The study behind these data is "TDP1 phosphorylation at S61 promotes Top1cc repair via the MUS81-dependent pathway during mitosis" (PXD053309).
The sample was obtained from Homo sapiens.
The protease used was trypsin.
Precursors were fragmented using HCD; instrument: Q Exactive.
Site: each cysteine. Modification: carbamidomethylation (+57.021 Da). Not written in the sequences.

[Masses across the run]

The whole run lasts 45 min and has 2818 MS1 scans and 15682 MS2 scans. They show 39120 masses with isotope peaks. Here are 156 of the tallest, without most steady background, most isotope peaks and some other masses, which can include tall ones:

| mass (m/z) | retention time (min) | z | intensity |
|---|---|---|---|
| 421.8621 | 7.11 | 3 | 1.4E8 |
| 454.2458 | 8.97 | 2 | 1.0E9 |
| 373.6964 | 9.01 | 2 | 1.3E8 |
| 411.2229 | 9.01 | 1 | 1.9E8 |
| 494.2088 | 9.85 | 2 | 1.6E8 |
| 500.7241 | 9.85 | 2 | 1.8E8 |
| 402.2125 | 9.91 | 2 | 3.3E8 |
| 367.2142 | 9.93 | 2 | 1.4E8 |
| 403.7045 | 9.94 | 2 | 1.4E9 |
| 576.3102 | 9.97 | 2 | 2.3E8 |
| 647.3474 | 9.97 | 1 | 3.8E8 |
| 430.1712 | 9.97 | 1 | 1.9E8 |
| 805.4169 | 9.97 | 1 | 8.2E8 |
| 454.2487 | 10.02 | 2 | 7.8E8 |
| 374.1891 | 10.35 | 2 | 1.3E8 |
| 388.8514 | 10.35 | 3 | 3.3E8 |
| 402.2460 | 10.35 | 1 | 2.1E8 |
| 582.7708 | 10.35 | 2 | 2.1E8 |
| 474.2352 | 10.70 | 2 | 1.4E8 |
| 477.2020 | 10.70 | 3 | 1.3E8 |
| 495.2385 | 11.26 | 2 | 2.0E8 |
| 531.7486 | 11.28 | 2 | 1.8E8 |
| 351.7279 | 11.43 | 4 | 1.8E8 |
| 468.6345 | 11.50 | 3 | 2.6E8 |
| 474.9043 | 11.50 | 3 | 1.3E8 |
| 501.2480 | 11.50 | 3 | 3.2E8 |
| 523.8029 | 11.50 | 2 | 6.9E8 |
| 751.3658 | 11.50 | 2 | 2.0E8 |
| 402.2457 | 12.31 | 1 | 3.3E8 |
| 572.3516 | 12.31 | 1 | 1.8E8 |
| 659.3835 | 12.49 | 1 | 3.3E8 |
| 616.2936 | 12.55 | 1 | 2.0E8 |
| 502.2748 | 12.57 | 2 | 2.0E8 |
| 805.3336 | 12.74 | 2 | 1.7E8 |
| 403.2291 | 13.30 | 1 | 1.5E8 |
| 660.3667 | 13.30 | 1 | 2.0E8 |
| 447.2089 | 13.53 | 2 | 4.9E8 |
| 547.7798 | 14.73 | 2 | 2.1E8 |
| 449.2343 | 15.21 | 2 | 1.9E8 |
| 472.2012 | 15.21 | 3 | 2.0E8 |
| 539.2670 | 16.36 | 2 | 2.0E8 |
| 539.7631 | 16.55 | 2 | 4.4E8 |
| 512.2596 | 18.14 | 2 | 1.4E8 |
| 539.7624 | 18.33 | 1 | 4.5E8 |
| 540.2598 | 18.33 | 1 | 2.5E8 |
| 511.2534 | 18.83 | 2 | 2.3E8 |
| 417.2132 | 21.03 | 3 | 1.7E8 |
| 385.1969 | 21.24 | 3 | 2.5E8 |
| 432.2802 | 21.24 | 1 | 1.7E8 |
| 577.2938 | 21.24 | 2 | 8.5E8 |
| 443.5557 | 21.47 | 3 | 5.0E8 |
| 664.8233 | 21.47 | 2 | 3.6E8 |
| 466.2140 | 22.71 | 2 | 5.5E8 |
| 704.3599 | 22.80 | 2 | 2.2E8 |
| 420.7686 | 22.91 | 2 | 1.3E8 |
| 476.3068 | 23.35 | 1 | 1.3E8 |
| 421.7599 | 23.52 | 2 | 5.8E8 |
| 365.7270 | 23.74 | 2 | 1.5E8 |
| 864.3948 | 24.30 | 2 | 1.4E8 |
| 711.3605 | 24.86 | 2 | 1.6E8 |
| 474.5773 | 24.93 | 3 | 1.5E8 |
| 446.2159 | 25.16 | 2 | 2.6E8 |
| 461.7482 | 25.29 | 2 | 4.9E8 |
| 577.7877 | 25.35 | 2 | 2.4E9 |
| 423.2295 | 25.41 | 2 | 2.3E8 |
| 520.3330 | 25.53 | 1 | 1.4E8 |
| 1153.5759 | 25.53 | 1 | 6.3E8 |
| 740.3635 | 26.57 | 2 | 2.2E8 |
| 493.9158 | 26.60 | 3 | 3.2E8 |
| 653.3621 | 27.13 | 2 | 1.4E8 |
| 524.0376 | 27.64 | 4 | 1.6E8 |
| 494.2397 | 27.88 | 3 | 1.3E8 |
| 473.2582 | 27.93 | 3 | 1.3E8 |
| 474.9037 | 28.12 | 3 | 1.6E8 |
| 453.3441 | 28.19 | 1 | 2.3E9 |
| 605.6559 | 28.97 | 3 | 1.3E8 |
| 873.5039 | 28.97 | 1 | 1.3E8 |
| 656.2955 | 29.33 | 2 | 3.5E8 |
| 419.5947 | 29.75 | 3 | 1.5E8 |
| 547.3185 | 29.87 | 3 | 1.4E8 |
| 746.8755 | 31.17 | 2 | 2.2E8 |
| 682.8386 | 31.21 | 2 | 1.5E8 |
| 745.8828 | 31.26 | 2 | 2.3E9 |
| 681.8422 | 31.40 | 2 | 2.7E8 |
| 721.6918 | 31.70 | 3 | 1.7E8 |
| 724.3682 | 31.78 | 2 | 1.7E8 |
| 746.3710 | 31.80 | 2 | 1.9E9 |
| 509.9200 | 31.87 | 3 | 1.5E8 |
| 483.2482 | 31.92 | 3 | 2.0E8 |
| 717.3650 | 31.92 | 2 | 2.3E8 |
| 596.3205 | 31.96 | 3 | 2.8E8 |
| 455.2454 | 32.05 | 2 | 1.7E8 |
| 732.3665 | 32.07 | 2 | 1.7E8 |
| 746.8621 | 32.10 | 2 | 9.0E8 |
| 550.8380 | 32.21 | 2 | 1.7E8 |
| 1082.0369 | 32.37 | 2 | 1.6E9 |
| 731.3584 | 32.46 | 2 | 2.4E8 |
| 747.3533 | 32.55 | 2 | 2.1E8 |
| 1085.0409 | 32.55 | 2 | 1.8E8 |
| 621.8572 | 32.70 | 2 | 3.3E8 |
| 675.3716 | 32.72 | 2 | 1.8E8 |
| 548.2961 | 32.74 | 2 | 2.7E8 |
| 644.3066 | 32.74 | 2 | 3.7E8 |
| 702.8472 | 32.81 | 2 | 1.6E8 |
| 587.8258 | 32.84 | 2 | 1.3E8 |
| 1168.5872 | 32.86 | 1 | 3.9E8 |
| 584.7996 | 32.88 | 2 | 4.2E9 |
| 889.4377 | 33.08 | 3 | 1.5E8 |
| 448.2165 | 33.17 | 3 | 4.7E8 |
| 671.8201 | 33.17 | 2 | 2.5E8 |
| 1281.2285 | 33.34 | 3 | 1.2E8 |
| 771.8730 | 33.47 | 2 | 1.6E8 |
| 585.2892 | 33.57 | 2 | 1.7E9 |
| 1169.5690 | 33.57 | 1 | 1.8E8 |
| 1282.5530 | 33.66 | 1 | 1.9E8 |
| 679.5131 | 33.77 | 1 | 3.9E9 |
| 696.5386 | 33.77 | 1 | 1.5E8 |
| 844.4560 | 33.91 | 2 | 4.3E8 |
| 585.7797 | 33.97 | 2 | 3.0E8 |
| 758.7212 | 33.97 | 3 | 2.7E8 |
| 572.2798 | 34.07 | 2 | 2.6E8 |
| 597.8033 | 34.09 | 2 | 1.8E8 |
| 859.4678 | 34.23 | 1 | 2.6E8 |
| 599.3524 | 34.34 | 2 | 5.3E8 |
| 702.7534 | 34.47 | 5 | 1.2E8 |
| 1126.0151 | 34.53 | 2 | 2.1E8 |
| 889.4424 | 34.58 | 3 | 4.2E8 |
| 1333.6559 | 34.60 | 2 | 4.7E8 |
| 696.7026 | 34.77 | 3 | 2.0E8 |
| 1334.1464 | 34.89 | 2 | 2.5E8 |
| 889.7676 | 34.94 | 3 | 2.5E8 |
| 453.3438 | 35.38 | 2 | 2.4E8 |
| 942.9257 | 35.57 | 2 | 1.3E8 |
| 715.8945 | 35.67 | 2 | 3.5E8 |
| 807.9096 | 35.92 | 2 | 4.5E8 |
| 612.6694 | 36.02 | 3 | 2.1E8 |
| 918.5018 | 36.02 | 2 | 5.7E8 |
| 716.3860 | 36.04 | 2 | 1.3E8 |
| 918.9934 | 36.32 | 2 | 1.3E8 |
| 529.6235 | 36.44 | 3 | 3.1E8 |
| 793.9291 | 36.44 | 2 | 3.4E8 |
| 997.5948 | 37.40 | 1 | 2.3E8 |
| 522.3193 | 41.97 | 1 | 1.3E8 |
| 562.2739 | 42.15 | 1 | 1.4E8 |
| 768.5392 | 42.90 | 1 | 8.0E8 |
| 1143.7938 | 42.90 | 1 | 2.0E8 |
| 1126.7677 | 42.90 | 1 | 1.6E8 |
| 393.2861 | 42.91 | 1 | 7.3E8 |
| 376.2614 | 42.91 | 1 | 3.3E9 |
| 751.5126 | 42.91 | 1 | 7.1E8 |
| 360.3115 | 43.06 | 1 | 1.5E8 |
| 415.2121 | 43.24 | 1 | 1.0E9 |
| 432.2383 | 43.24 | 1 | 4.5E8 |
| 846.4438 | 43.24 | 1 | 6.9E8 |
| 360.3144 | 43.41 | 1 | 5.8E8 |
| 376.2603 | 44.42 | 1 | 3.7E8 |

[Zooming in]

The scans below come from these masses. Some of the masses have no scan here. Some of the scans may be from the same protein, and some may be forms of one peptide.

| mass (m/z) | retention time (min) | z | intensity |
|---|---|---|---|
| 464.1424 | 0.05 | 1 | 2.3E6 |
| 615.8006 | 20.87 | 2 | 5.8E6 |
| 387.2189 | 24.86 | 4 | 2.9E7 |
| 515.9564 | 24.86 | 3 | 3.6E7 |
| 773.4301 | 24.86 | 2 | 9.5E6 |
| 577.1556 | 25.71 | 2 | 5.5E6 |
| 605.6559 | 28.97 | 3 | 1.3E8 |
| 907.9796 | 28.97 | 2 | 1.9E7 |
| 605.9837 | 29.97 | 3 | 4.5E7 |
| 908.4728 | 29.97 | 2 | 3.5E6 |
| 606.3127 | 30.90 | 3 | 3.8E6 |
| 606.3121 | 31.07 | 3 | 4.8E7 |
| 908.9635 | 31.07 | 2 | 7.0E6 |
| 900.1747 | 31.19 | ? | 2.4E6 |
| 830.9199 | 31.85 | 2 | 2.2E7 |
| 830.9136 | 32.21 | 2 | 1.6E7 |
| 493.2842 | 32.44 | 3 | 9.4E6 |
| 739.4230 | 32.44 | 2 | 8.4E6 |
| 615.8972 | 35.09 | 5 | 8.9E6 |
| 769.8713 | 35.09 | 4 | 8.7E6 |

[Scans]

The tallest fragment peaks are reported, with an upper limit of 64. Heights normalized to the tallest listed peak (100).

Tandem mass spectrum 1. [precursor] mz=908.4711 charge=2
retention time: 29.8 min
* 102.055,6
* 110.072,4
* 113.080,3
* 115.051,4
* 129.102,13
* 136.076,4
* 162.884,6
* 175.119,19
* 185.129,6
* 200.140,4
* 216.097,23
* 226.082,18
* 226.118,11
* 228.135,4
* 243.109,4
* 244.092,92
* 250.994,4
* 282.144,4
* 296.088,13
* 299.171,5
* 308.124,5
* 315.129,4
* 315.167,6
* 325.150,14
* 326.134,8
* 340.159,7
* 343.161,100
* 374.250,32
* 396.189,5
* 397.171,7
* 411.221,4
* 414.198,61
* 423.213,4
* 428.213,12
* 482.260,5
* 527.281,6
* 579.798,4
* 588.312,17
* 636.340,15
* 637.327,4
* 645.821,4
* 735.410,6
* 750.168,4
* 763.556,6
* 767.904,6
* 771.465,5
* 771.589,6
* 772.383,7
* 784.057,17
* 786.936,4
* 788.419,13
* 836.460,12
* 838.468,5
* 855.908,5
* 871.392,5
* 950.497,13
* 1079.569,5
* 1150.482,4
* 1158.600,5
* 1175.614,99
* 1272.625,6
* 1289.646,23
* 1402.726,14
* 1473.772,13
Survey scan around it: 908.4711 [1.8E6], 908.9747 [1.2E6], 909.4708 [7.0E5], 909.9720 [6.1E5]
Interpreted peaks: y1 = 175.119; y3 = 374.250; y5 = 636.340; y6 = 735.410; y7 = 836.460; y8 = 950.497; y10 = 1175.614; y10++ = 588.312; y11 = 1289.646; y12 = 1402.726; y13 = 1473.772; y14++ = 786.936; b2 = 244.092; b3 = 343.161; b4 = 414.198; b5 = 527.281; y10-NH3 = 1158.600; y10-NH3++ = 579.798; y11-NH3 = 1272.625; b2-H2O = 226.082; b3-H2O = 325.150; b3-NH3 = 326.134; b4-H2O = 396.189; b4-NH3 = 397.171; a2 = 216.097; a3 = 315.167; AL internal = 185.129; AK internal = 200.140; PQ internal = 226.118; LN internal = 228.135; QN internal = 243.109; ALN internal = 299.171; NPQ internal = 340.159
Proposed peptides:
* NQ(deam)VALNPQNTVFDAKR, high
* N(deam)QVALNPQNTVFDAKR, very low
The doubt is over which residue is modified.
Source protein: Heat shock 70 kDa protein 1A (HSPA1A, P0DMV8)

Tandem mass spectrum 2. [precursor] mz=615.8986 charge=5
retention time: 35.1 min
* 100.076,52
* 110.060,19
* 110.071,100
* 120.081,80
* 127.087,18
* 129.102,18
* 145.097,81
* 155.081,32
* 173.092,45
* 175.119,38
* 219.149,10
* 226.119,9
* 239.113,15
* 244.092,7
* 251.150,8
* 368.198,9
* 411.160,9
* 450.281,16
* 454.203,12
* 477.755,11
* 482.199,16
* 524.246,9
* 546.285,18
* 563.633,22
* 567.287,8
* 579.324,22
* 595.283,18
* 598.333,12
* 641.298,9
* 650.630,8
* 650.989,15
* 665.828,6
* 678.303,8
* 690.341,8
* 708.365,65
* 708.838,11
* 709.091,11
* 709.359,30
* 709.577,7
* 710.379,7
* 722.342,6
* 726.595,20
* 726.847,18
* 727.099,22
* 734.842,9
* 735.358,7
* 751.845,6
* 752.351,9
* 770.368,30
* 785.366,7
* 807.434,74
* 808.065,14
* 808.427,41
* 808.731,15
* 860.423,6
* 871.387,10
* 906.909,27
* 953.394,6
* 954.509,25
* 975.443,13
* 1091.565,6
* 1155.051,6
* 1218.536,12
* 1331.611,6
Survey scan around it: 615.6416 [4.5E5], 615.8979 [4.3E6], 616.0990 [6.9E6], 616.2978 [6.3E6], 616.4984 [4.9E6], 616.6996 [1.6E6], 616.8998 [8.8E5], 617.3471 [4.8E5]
Interpreted peaks: y1 = 175.119; y3 = 450.281; y4 = 579.324; y5 = 708.365; y6 = 807.434; y7 = 954.509; y7++ = 477.755; y8 = 1091.565; y8++ = 546.285; y13+++ = 563.633; y19++ = 1155.051; y19+++ = 770.368; y20+++ = 808.065; b2 = 173.092; y9-NH3++ = 595.283; b2-H2O = 155.081; b3-H2O = 226.119; a2 = 145.097; TH internal = 239.113; AGD internal = 244.092; HL internal = 251.150; GDTH internal = 411.160; immonium H = 110.071; immonium F = 120.081
Proposed peptides:
* ATAGDTHLGGEDFDNRLVN(deam)HFVEEFKR, low
* ATAGDTHLGGEDFDN(deam)RLVNHFVEEFKR, very low
* ATAGDTHLGGEDFDNRLVNHFVEEFKR isolated at M+1, very low
Source protein: Heat shock 70 kDa protein 1A (HSPA1A, P0DMV8)

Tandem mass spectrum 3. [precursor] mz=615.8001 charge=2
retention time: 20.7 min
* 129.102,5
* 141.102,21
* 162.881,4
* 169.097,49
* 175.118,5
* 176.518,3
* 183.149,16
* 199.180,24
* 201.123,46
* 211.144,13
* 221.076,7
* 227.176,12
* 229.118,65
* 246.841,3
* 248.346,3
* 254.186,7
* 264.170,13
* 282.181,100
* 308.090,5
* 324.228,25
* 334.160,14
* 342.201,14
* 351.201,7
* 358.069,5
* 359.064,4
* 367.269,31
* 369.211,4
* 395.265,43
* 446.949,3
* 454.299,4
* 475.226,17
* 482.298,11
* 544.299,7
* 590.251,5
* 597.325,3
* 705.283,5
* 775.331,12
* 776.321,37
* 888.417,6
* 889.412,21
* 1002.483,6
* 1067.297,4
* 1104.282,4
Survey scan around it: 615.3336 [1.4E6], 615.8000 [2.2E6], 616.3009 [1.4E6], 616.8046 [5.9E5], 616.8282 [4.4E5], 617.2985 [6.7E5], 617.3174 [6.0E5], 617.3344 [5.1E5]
Interpreted peaks: y1 = 175.118; y4 = 475.226; y5 = 590.251; y6 = 705.283; y7 = 776.321; y8 = 889.412; y9 = 1002.483; b2 = 229.118; b3 = 342.201; a2 = 201.123
Proposed peptides:
* VEIIAN(deam)DQ(deam)GNR, low
* VEILAN(deam)DQ(deam)GNR, low
* VEIIAN(deam)DQGN(deam)R, very low
Source protein: Heat shock 70 kDa protein 1A (HSPA1A, P0DMV8) (or a close relative)

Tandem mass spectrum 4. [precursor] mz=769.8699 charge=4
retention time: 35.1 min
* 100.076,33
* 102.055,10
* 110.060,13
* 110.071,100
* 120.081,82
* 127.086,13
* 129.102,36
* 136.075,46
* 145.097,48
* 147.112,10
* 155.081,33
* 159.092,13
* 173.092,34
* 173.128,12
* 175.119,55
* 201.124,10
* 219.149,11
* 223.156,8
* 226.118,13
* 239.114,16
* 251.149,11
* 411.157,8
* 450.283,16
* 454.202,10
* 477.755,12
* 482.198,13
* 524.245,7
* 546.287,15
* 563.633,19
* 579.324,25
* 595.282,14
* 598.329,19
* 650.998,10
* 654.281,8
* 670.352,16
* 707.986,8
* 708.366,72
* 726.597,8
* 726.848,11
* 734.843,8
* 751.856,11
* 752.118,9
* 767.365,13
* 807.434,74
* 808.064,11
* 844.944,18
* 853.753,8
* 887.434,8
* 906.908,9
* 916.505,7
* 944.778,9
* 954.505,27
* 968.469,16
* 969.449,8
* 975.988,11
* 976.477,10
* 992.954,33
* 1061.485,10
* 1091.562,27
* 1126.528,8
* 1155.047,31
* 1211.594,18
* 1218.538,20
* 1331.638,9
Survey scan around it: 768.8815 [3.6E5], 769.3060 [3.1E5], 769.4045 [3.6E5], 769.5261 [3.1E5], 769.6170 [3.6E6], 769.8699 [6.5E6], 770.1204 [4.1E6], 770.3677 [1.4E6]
Interpreted peaks: y1 = 175.119; y3 = 450.283; y4 = 579.324; y5 = 708.366; y6 = 807.434; y7 = 954.505; y7++ = 477.755; y8 = 1091.562; y8++ = 546.287; y13++ = 844.944; y13+++ = 563.633; y15++ = 975.988; y15+++ = 650.998; y18++ = 1126.528; y19++ = 1155.047; y20++ = 1211.594; y20+++ = 808.064; y21+++ = 853.753; y22+++ = 887.434; y24+++ = 944.778; y25+++ = 968.469; y25++++ = 726.597; y26++++ = 751.856; b2 = 173.092; b7 = 654.281; b8 = 767.365; b19++ = 992.954; b20++ = 1061.485; b20+++ = 707.986; y9-NH3++ = 595.282; b2-H2O = 155.081; b3-H2O = 226.118; a2 = 145.097; HL-CO internal = 223.156; TH internal = 239.114; HL internal = 251.149; immonium E = 102.055; immonium H = 110.071; immonium F = 120.081; y25++++ M+1 = 726.848
Proposed peptides:
* ATAGDTHLGGEDFDNRLVN(deam)HFVEEFKR isolated at M+1, low
* ATAGDTHLGGEDFDN(deam)RLVNHFVEEFKR isolated at M+1, very low
Source protein: Heat shock 70 kDa protein 1A (HSPA1A, P0DMV8)

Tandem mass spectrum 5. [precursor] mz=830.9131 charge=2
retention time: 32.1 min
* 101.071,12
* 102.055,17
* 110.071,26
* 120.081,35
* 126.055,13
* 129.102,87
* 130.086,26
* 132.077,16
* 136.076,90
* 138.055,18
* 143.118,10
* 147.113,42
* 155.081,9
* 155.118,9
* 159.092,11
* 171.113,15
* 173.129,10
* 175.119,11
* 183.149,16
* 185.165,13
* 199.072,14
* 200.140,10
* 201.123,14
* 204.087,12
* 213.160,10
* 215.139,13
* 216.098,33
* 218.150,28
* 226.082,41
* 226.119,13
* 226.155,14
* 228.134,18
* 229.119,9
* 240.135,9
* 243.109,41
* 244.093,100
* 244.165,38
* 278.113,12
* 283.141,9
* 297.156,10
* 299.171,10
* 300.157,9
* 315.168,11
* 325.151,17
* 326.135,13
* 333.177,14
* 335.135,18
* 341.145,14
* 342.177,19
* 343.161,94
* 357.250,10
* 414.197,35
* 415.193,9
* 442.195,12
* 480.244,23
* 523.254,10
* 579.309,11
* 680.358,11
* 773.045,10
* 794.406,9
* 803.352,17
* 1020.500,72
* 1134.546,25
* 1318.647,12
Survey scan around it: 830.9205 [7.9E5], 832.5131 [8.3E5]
Interpreted peaks: y1 = 147.113; y2 = 218.150; y3 = 333.177; y4 = 480.244; y5 = 579.309; y6 = 680.358; y7 = 794.406; y9 = 1020.500; y10 = 1134.546; y12 = 1318.647; b2 = 244.093; b3 = 343.161; b4 = 414.197; y1-H2O = 129.102; y1-NH3 = 130.086; y2-H2O = 200.140; y2-NH3 = 201.123; b2-H2O = 226.082; b3-H2O = 325.151; b3-NH3 = 326.135; a2 = 216.098; a3 = 315.168; VA-CO internal = 143.118; VA internal = 171.113; QV internal = 228.134; QVA internal = 299.171; NPQ(deam) internal = 341.145; PQ(deam)NT internal = 442.195; immonium Q = 101.071; immonium F = 120.081
Proposed peptides:
* N(deam)QVALNPQ(deam)NTVFDAK, low
* NQ(deam)VALNPQ(deam)NTVFDAK, low
The doubt is over which residue is modified.
Source protein: Heat shock 70 kDa protein 1A (HSPA1A, P0DMV8)

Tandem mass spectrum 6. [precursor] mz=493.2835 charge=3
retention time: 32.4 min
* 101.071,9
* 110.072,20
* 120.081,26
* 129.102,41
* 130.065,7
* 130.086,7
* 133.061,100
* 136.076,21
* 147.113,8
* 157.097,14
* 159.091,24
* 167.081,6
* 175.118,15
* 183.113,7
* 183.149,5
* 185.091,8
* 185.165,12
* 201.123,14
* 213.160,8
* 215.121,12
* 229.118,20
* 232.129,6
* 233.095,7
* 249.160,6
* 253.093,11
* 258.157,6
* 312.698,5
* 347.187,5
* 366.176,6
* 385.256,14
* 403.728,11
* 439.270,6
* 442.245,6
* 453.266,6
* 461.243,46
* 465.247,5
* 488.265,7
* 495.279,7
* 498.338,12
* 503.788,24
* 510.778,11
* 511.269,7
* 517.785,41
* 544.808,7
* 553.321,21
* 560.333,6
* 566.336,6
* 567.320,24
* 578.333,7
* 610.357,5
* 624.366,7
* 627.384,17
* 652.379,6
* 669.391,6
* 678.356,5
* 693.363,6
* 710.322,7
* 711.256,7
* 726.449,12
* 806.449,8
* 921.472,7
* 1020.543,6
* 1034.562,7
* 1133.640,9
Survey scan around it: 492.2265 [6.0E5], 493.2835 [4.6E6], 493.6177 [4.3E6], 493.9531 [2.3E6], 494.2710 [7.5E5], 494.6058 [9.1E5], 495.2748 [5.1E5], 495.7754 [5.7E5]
Interpreted peaks: y2 = 133.061; y3 = 232.129; b2 = 229.118; b6 = 669.391; b7 = 806.449; b7++ = 403.728; b8 = 921.472; b8++ = 461.243; b9 = 1034.562; b9++ = 517.785; b10 = 1133.640; b10++ = 567.320; a2 = 201.123; IHD internal = 366.176; HDLV internal = 465.247; immonium Q = 101.071; immonium H = 110.072
Proposed peptides:
* LDKAQIHDLVLVGG, very high
Source protein: Heat shock 70 kDa protein 1A (HSPA1A, P0DMV8)

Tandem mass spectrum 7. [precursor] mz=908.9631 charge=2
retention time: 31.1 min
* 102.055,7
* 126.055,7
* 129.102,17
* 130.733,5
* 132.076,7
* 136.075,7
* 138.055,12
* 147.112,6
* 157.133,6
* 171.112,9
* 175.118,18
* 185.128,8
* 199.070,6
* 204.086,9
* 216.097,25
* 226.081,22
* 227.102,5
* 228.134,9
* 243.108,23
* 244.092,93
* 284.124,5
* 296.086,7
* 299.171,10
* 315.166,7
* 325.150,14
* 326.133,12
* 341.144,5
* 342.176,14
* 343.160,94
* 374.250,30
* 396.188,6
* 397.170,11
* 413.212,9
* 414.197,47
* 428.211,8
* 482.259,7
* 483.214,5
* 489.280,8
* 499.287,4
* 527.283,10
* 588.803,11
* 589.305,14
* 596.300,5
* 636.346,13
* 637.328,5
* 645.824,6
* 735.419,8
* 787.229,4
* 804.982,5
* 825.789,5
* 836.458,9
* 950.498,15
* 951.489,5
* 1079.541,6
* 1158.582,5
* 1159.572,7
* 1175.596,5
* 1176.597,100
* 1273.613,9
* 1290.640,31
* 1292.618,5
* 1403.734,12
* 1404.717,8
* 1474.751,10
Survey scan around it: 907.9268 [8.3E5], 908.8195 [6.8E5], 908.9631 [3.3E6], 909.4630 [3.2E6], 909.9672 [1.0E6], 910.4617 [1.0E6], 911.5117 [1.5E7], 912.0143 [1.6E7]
Against scan 1, this peptide measures about 0.98 Da heavier. The peaks in common include scan 1's b4, b5, y1, y3, y5, y6, y7 and y8. Shifted by that mass, divided by the ion's charge: scan 1's y10 to 1176.597, y10++ to 588.803, y11 to 1290.640, y12 to 1403.734, y13 to 1474.751.
Interpreted peaks: y1 = 175.118; y3 = 374.250; y4 = 489.280; y5 = 636.346; y6 = 735.419; y7 = 836.458; y8 = 950.498; y9 = 1079.541; y10 = 1176.597; y10++ = 588.803; y11 = 1290.640; y11++ = 645.824; y12 = 1403.734; y13 = 1474.751; b2 = 244.092; b3 = 343.160; b4 = 414.197; b5 = 527.283; y10-H2O = 1158.582; y10-NH3 = 1159.572; y11-NH3 = 1273.613; b2-H2O = 226.081; b3-H2O = 325.150; b3-NH3 = 326.133; b4-H2O = 396.188; b4-NH3 = 397.170; a2 = 216.097; a3 = 315.166; a5 = 499.287; AL-CO internal = 157.133; VA internal = 171.112; AL internal = 185.128; PQ(deam) internal = 227.102; LN internal = 228.134; ALN internal = 299.171; NPQ(deam) internal = 341.144; y10++ M+1 = 589.305
Proposed peptides:
* NQ(deam)VALNPQ(deam)NTVFDAKR, moderate
* NQ(deam)VALNPQN(deam)TVFDAKR, very low
* N(deam)QVALNPQ(deam)NTVFDAKR, very low
The doubt is over which residue is modified.
Source protein: Heat shock 70 kDa protein 1A (HSPA1A, P0DMV8)

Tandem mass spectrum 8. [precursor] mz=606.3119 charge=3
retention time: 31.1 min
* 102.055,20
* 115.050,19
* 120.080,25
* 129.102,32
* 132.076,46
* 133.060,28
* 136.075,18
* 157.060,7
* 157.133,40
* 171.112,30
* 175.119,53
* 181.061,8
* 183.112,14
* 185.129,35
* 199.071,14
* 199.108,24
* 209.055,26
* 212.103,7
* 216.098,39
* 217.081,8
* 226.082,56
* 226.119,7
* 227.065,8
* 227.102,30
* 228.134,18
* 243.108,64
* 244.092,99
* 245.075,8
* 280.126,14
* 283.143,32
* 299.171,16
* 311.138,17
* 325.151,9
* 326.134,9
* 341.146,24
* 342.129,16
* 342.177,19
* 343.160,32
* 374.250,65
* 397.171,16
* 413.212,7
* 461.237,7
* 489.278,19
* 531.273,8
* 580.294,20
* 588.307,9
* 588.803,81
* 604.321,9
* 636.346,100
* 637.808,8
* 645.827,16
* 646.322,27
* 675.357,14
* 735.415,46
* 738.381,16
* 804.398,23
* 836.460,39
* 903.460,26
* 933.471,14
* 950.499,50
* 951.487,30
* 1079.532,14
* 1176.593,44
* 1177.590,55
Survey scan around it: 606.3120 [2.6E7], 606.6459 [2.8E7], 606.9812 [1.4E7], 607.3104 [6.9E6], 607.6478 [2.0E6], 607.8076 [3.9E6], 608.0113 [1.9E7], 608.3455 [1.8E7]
Interpreted peaks: y1 = 175.119; y3 = 374.250; y4 = 489.278; y5 = 636.346; y6 = 735.415; y7 = 836.460; y8 = 950.499; y9 = 1079.532; y10 = 1176.593; y10++ = 588.803; y11++ = 645.827; b2 = 244.092; b3 = 343.160; b7 = 738.381; y8-NH3 = 933.471; y9-H2O++ = 531.273; y10-NH3++ = 580.294; b2-H2O = 226.082; b2-NH3 = 227.065; b3-H2O = 325.151; b3-NH3 = 326.134; b4-NH3 = 397.171; a2 = 216.098; AL-CO internal = 157.133; VA internal = 171.112; AL internal = 185.129; PQ(deam)-CO internal = 199.108; NP internal = 212.103; PQ(deam) internal = 227.102; LN internal = 228.134; ALN internal = 299.171; NPQ(deam) internal = 341.146; immonium F = 120.080; y10 M+1 = 1177.590
Proposed peptides:
* NQ(deam)VALNPQ(deam)NTVFDAKR, low
* NQ(deam)VALNPQN(deam)TVFDAKR, very low
* N(deam)QVALNPQ(deam)NTVFDAKR, very low
* NQVALN(deam)PQ(deam)NTVFDAKR, very low
The doubt is over which residue is modified.
Source protein: Heat shock 70 kDa protein 1A (HSPA1A, P0DMV8)

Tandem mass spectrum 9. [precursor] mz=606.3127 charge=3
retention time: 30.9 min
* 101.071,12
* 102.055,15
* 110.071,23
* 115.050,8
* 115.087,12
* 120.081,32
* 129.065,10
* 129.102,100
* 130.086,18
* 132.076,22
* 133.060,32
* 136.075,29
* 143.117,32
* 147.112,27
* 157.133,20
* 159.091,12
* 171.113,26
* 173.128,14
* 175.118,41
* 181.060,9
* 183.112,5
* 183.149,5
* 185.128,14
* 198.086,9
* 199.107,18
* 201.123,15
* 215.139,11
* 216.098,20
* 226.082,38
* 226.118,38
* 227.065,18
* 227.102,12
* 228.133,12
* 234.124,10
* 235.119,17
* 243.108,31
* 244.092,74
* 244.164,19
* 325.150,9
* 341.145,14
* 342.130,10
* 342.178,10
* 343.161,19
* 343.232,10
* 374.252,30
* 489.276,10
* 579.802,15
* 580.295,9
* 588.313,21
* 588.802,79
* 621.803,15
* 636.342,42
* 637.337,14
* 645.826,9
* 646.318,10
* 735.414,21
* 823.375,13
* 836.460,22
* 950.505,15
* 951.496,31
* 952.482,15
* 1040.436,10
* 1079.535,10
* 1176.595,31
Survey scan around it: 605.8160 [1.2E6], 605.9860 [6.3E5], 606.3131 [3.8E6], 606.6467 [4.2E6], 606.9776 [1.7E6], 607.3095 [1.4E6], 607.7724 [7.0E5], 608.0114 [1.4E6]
Interpreted peaks: y1 = 175.118; y3 = 374.252; y4 = 489.276; y5 = 636.342; y6 = 735.414; y7 = 836.460; y8 = 950.505; y9 = 1079.535; y10 = 1176.595; y10++ = 588.802; y11++ = 645.826; b2 = 244.092; b3 = 343.161; y10-H2O++ = 579.802; y10-NH3++ = 580.295; b2-H2O = 226.082; b2-NH3 = 227.065; b3-H2O = 325.150; a2 = 216.098; VA-CO internal = 143.117; AL-CO internal = 157.133; VA internal = 171.113; TV-CO internal = 173.128; TV-H2O internal = 183.112; AL internal = 185.128; PQ(deam)-CO internal = 199.107; TV internal = 201.123; PQ(deam) internal = 227.102; QV internal = 228.133; NPQ(deam) internal = 341.145; immonium Q = 101.071; immonium F = 120.081
Proposed peptides:
* N(deam)QVALNPQ(deam)NTVFDAKR, very low
* NQ(deam)VALNPQ(deam)NTVFDAKR, very low
* N(deam)QVALNPQN(deam)TVFDAKR, very low
* NQ(deam)VALNPQN(deam)TVFDAKR, very low
The doubt is over which residue is modified.
Source protein: Heat shock 70 kDa protein 1A (HSPA1A, P0DMV8)

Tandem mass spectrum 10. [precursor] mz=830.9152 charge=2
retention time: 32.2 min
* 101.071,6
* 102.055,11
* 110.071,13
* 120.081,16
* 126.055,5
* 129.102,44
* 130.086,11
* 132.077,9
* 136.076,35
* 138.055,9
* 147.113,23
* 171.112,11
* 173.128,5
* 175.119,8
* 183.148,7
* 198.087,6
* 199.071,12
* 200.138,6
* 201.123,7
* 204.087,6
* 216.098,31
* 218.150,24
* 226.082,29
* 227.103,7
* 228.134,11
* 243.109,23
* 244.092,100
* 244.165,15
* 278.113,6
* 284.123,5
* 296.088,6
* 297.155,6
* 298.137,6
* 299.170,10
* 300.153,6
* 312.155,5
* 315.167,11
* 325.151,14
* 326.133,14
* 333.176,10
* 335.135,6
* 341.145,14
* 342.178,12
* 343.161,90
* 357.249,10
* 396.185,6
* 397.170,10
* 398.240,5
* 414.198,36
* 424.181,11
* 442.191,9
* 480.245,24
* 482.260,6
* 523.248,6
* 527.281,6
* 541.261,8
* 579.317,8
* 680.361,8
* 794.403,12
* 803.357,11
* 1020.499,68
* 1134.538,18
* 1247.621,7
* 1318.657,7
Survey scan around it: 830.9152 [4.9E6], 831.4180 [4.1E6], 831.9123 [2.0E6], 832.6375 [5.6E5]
Relative to scan 1, this peptide measures about 155.11 Da lighter. The peaks in common include that scan's b2, b3, b4 and b5. Shifted by that mass: that scan's y10 to 1020.499 (y9 here), y11 to 1134.538 (y10 here), y12 to 1247.621 (y11 here), y13 to 1318.657 (y12 here).
Interpreted peaks: y1 = 147.113; y2 = 218.150; y3 = 333.176; y4 = 480.245; y5 = 579.317; y6 = 680.361; y7 = 794.403; y9 = 1020.499; y10 = 1134.538; y11 = 1247.621; y12 = 1318.657; b2 = 244.092; b3 = 343.161; b4 = 414.198; b5 = 527.281; y1-H2O = 129.102; y1-NH3 = 130.086; y2-H2O = 200.138; y2-NH3 = 201.123; b2-H2O = 226.082; b3-H2O = 325.151; b3-NH3 = 326.133; b4-H2O = 396.185; b4-NH3 = 397.170; a2 = 216.098; a3 = 315.167; VA internal = 171.112; PQ(deam) internal = 227.103; LN internal = 228.134; ALN internal = 299.170; Q(deam)VA internal = 300.153; NPQ(deam) internal = 341.145; VALN internal = 398.240; PQ(deam)NT internal = 442.191; PQ(deam)NTV internal = 541.261; immonium F = 120.081
Proposed peptides:
* NQ(deam)VALNPQ(deam)NTVFDAK, moderate
* N(deam)QVALNPQ(deam)NTVFDAK, very low
The doubt is over which residue is modified.
Source protein: Heat shock 70 kDa protein 1A (HSPA1A, P0DMV8)

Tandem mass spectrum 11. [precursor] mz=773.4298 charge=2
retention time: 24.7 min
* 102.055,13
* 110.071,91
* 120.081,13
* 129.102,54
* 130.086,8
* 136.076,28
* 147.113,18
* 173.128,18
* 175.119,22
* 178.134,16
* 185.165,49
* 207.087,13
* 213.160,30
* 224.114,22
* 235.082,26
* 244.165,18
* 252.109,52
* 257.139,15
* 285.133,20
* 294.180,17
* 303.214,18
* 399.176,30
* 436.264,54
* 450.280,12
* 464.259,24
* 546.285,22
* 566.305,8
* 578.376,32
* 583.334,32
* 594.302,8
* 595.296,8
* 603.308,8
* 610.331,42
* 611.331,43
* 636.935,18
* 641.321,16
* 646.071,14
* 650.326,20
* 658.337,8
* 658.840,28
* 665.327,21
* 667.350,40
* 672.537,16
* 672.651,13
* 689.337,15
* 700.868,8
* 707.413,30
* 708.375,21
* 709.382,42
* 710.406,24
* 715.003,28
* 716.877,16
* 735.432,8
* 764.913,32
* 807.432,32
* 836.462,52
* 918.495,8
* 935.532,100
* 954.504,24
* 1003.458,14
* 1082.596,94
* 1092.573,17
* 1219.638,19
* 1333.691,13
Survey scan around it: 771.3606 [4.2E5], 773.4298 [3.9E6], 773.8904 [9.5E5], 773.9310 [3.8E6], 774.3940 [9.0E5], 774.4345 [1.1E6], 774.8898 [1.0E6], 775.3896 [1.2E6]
Interpreted peaks: y1 = 147.113; y2 = 303.214; y4 = 578.376; y5 = 707.413; y6 = 836.462; y7 = 935.532; y8 = 1082.596; y9 = 1219.638; y9++ = 610.331; y10 = 1333.691; y10++ = 667.350; y11++ = 716.877; b2 = 213.160; b4 = 464.259; b5 = 611.331; b6 = 710.406; y1-H2O = 129.102; y1-NH3 = 130.086; y7-NH3 = 918.495; y10-H2O++ = 658.337; y10-NH3++ = 658.840; y11-NH3++ = 708.375; b5-NH3 = 594.302; a2 = 185.165; a4 = 436.264; a5 = 583.334; precursor-NH3++ = 764.913; NH-CO internal = 224.114; NH internal = 252.109; HF-CO internal = 257.139; HF internal = 285.133; NHF internal = 399.176; immonium E = 102.055; immonium H = 110.071; immonium F = 120.081
Proposed peptides:
* LVNHFVEEFKRK, very high
Source protein: Heat shock 70 kDa protein 1A (HSPA1A, P0DMV8)

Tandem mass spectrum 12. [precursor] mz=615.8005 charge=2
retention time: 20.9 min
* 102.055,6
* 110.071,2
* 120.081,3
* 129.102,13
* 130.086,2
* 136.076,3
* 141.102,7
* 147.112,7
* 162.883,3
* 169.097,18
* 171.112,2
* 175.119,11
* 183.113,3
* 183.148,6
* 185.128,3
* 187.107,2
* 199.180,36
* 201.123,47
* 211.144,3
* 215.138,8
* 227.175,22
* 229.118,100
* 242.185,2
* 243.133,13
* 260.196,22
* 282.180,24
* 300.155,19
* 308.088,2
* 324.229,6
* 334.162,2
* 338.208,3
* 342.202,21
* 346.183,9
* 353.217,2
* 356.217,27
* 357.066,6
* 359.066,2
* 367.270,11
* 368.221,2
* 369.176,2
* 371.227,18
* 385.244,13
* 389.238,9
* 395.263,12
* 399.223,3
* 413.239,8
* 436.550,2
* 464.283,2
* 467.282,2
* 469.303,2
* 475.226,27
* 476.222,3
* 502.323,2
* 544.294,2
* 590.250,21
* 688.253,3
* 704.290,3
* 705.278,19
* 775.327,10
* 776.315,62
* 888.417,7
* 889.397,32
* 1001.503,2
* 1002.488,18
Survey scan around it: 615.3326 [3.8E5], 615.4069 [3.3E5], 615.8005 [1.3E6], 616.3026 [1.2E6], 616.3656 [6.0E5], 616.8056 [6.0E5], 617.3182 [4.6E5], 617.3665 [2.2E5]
Interpreted peaks: y1 = 175.119; y3 = 346.183; y4 = 475.226; y5 = 590.250; y6 = 705.278; y7 = 776.315; y8 = 889.397; y9 = 1002.488; b2 = 229.118; b3 = 342.202; y6-NH3 = 688.253; a2 = 201.123; IA internal = 185.128; II-CO internal = 199.180; EI-CO internal = 215.138; II internal = 227.175; EI internal = 243.133; IAN(deam) internal = 300.155; EII-H2O internal = 338.208; EII internal = 356.217; IIAN(deam) internal = 413.239; immonium E = 102.055
Proposed peptides:
* VEIIAN(deam)DQ(deam)GNR, low
* VEILAN(deam)DQ(deam)GNR, low
The I/L forms fit the peaks equally well.
Source protein: Heat shock 70 kDa protein 1A (HSPA1A, P0DMV8) (or a close relative)

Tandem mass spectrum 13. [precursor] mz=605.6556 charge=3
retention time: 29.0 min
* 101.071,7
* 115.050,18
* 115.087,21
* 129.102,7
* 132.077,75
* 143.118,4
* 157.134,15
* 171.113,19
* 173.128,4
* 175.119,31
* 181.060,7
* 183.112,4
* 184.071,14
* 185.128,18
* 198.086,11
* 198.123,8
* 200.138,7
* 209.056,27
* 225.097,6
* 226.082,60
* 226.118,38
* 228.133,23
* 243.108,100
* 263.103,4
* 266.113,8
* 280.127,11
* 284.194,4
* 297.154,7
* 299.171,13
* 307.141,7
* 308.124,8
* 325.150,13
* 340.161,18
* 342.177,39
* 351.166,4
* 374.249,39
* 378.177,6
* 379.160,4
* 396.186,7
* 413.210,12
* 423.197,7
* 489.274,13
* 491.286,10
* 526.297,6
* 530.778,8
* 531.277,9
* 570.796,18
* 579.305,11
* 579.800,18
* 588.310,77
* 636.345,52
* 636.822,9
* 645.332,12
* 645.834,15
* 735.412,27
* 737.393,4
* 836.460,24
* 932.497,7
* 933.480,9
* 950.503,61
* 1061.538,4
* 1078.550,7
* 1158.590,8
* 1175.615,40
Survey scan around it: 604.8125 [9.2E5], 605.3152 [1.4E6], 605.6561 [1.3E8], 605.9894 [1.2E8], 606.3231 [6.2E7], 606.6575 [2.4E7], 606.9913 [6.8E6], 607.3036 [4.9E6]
Relative to scan 1, this peptide measures about 0.98 Da lighter. The peaks in common include that scan's y1, y3, y5, y6, y7, y8, y10 and y10++. Shifted by that mass: scan 1's b2 to 243.108, b3 to 342.177, b4 to 413.210, b5 to 526.297.
Interpreted peaks: y1 = 175.119; y3 = 374.249; y4 = 489.274; y5 = 636.345; y6 = 735.412; y7 = 836.460; y8 = 950.503; y10 = 1175.615; y10++ = 588.310; y11++ = 645.332; b2 = 243.108; b3 = 342.177; b4 = 413.210; b5 = 526.297; b7 = 737.393; y8-H2O = 932.497; y8-NH3 = 933.480; y9-NH3 = 1061.538; y9-H2O++ = 530.778; y10-NH3 = 1158.590; y10-H2O++ = 579.305; y10-NH3++ = 579.800; y11-NH3++ = 636.822; b2-H2O = 225.097; b2-NH3 = 226.082; b3-NH3 = 325.150; b4-NH3 = 396.186; VA-CO internal = 143.118; AL-CO internal = 157.134; VA internal = 171.113; AL internal = 185.128; PQ-CO internal = 198.123; AK internal = 200.138; PQ internal = 226.118; QV internal = 228.133; FD internal = 263.103; VAL internal = 284.194; QVA internal = 299.171; NPQ internal = 340.161; immonium Q = 101.071; y9-H2O++ M+1 = 531.277; y11++ M+1 = 645.834
Proposed peptides:
* NQVALNPQNTVFDAKR, very high
Source protein: Heat shock 70 kDa protein 1A (HSPA1A, P0DMV8)

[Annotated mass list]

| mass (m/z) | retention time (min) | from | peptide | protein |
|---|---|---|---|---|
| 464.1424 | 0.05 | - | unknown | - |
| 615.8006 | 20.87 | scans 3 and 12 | VEIIAN(deam)DQ(deam)GNR (I or L uncertain) | HSPA1A (or a close relative) |
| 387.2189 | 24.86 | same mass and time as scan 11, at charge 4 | LVNHFVEEFKRK | HSPA1A |
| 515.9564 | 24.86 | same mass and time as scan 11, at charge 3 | LVNHFVEEFKRK | HSPA1A |
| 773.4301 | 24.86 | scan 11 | LVNHFVEEFKRK | HSPA1A |
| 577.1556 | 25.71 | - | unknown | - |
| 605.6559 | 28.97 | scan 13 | NQVALNPQNTVFDAKR | HSPA1A |
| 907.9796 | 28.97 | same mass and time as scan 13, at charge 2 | NQVALNPQNTVFDAKR | HSPA1A |
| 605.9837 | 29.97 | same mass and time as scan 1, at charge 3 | NQ(deam)VALNPQNTVFDAKR (site uncertain) | HSPA1A |
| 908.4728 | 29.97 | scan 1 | NQ(deam)VALNPQNTVFDAKR (site uncertain) | HSPA1A |
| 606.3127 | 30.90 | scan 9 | N(deam)QVALNPQ(deam)NTVFDAKR (site uncertain) | HSPA1A |
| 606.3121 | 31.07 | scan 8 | NQ(deam)VALNPQ(deam)NTVFDAKR (site uncertain) | HSPA1A |
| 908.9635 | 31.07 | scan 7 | NQ(deam)VALNPQ(deam)NTVFDAKR (site uncertain) | HSPA1A |
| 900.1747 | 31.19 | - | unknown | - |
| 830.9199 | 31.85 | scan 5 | N(deam)QVALNPQ(deam)NTVFDAK (site uncertain) | HSPA1A |
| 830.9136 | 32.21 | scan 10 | NQ(deam)VALNPQ(deam)NTVFDAK (site uncertain) | HSPA1A |
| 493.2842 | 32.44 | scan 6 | LDKAQIHDLVLVGG | HSPA1A |
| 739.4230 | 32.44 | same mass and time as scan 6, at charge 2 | LDKAQIHDLVLVGG | HSPA1A |
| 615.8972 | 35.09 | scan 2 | ATAGDTHLGGEDFDNRLVN(deam)HFVEEFKR (modification uncertain) | HSPA1A |
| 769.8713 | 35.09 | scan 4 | ATAGDTHLGGEDFDNRLVN(deam)HFVEEFKR isolated at M+1 (uncertain) | HSPA1A |

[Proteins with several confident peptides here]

- Scans 1, 2, 3, 4, 5, 6, 7, 8, 9, 10, 11, 12 and 13: 6 peptides of Heat shock 70 kDa protein 1A (HSPA1A, P0DMV8). These scans cover residues 26-36, 57-72, 221-248 and 326-339 of its 641 residues. 1 of the peptides could also come from a close relative.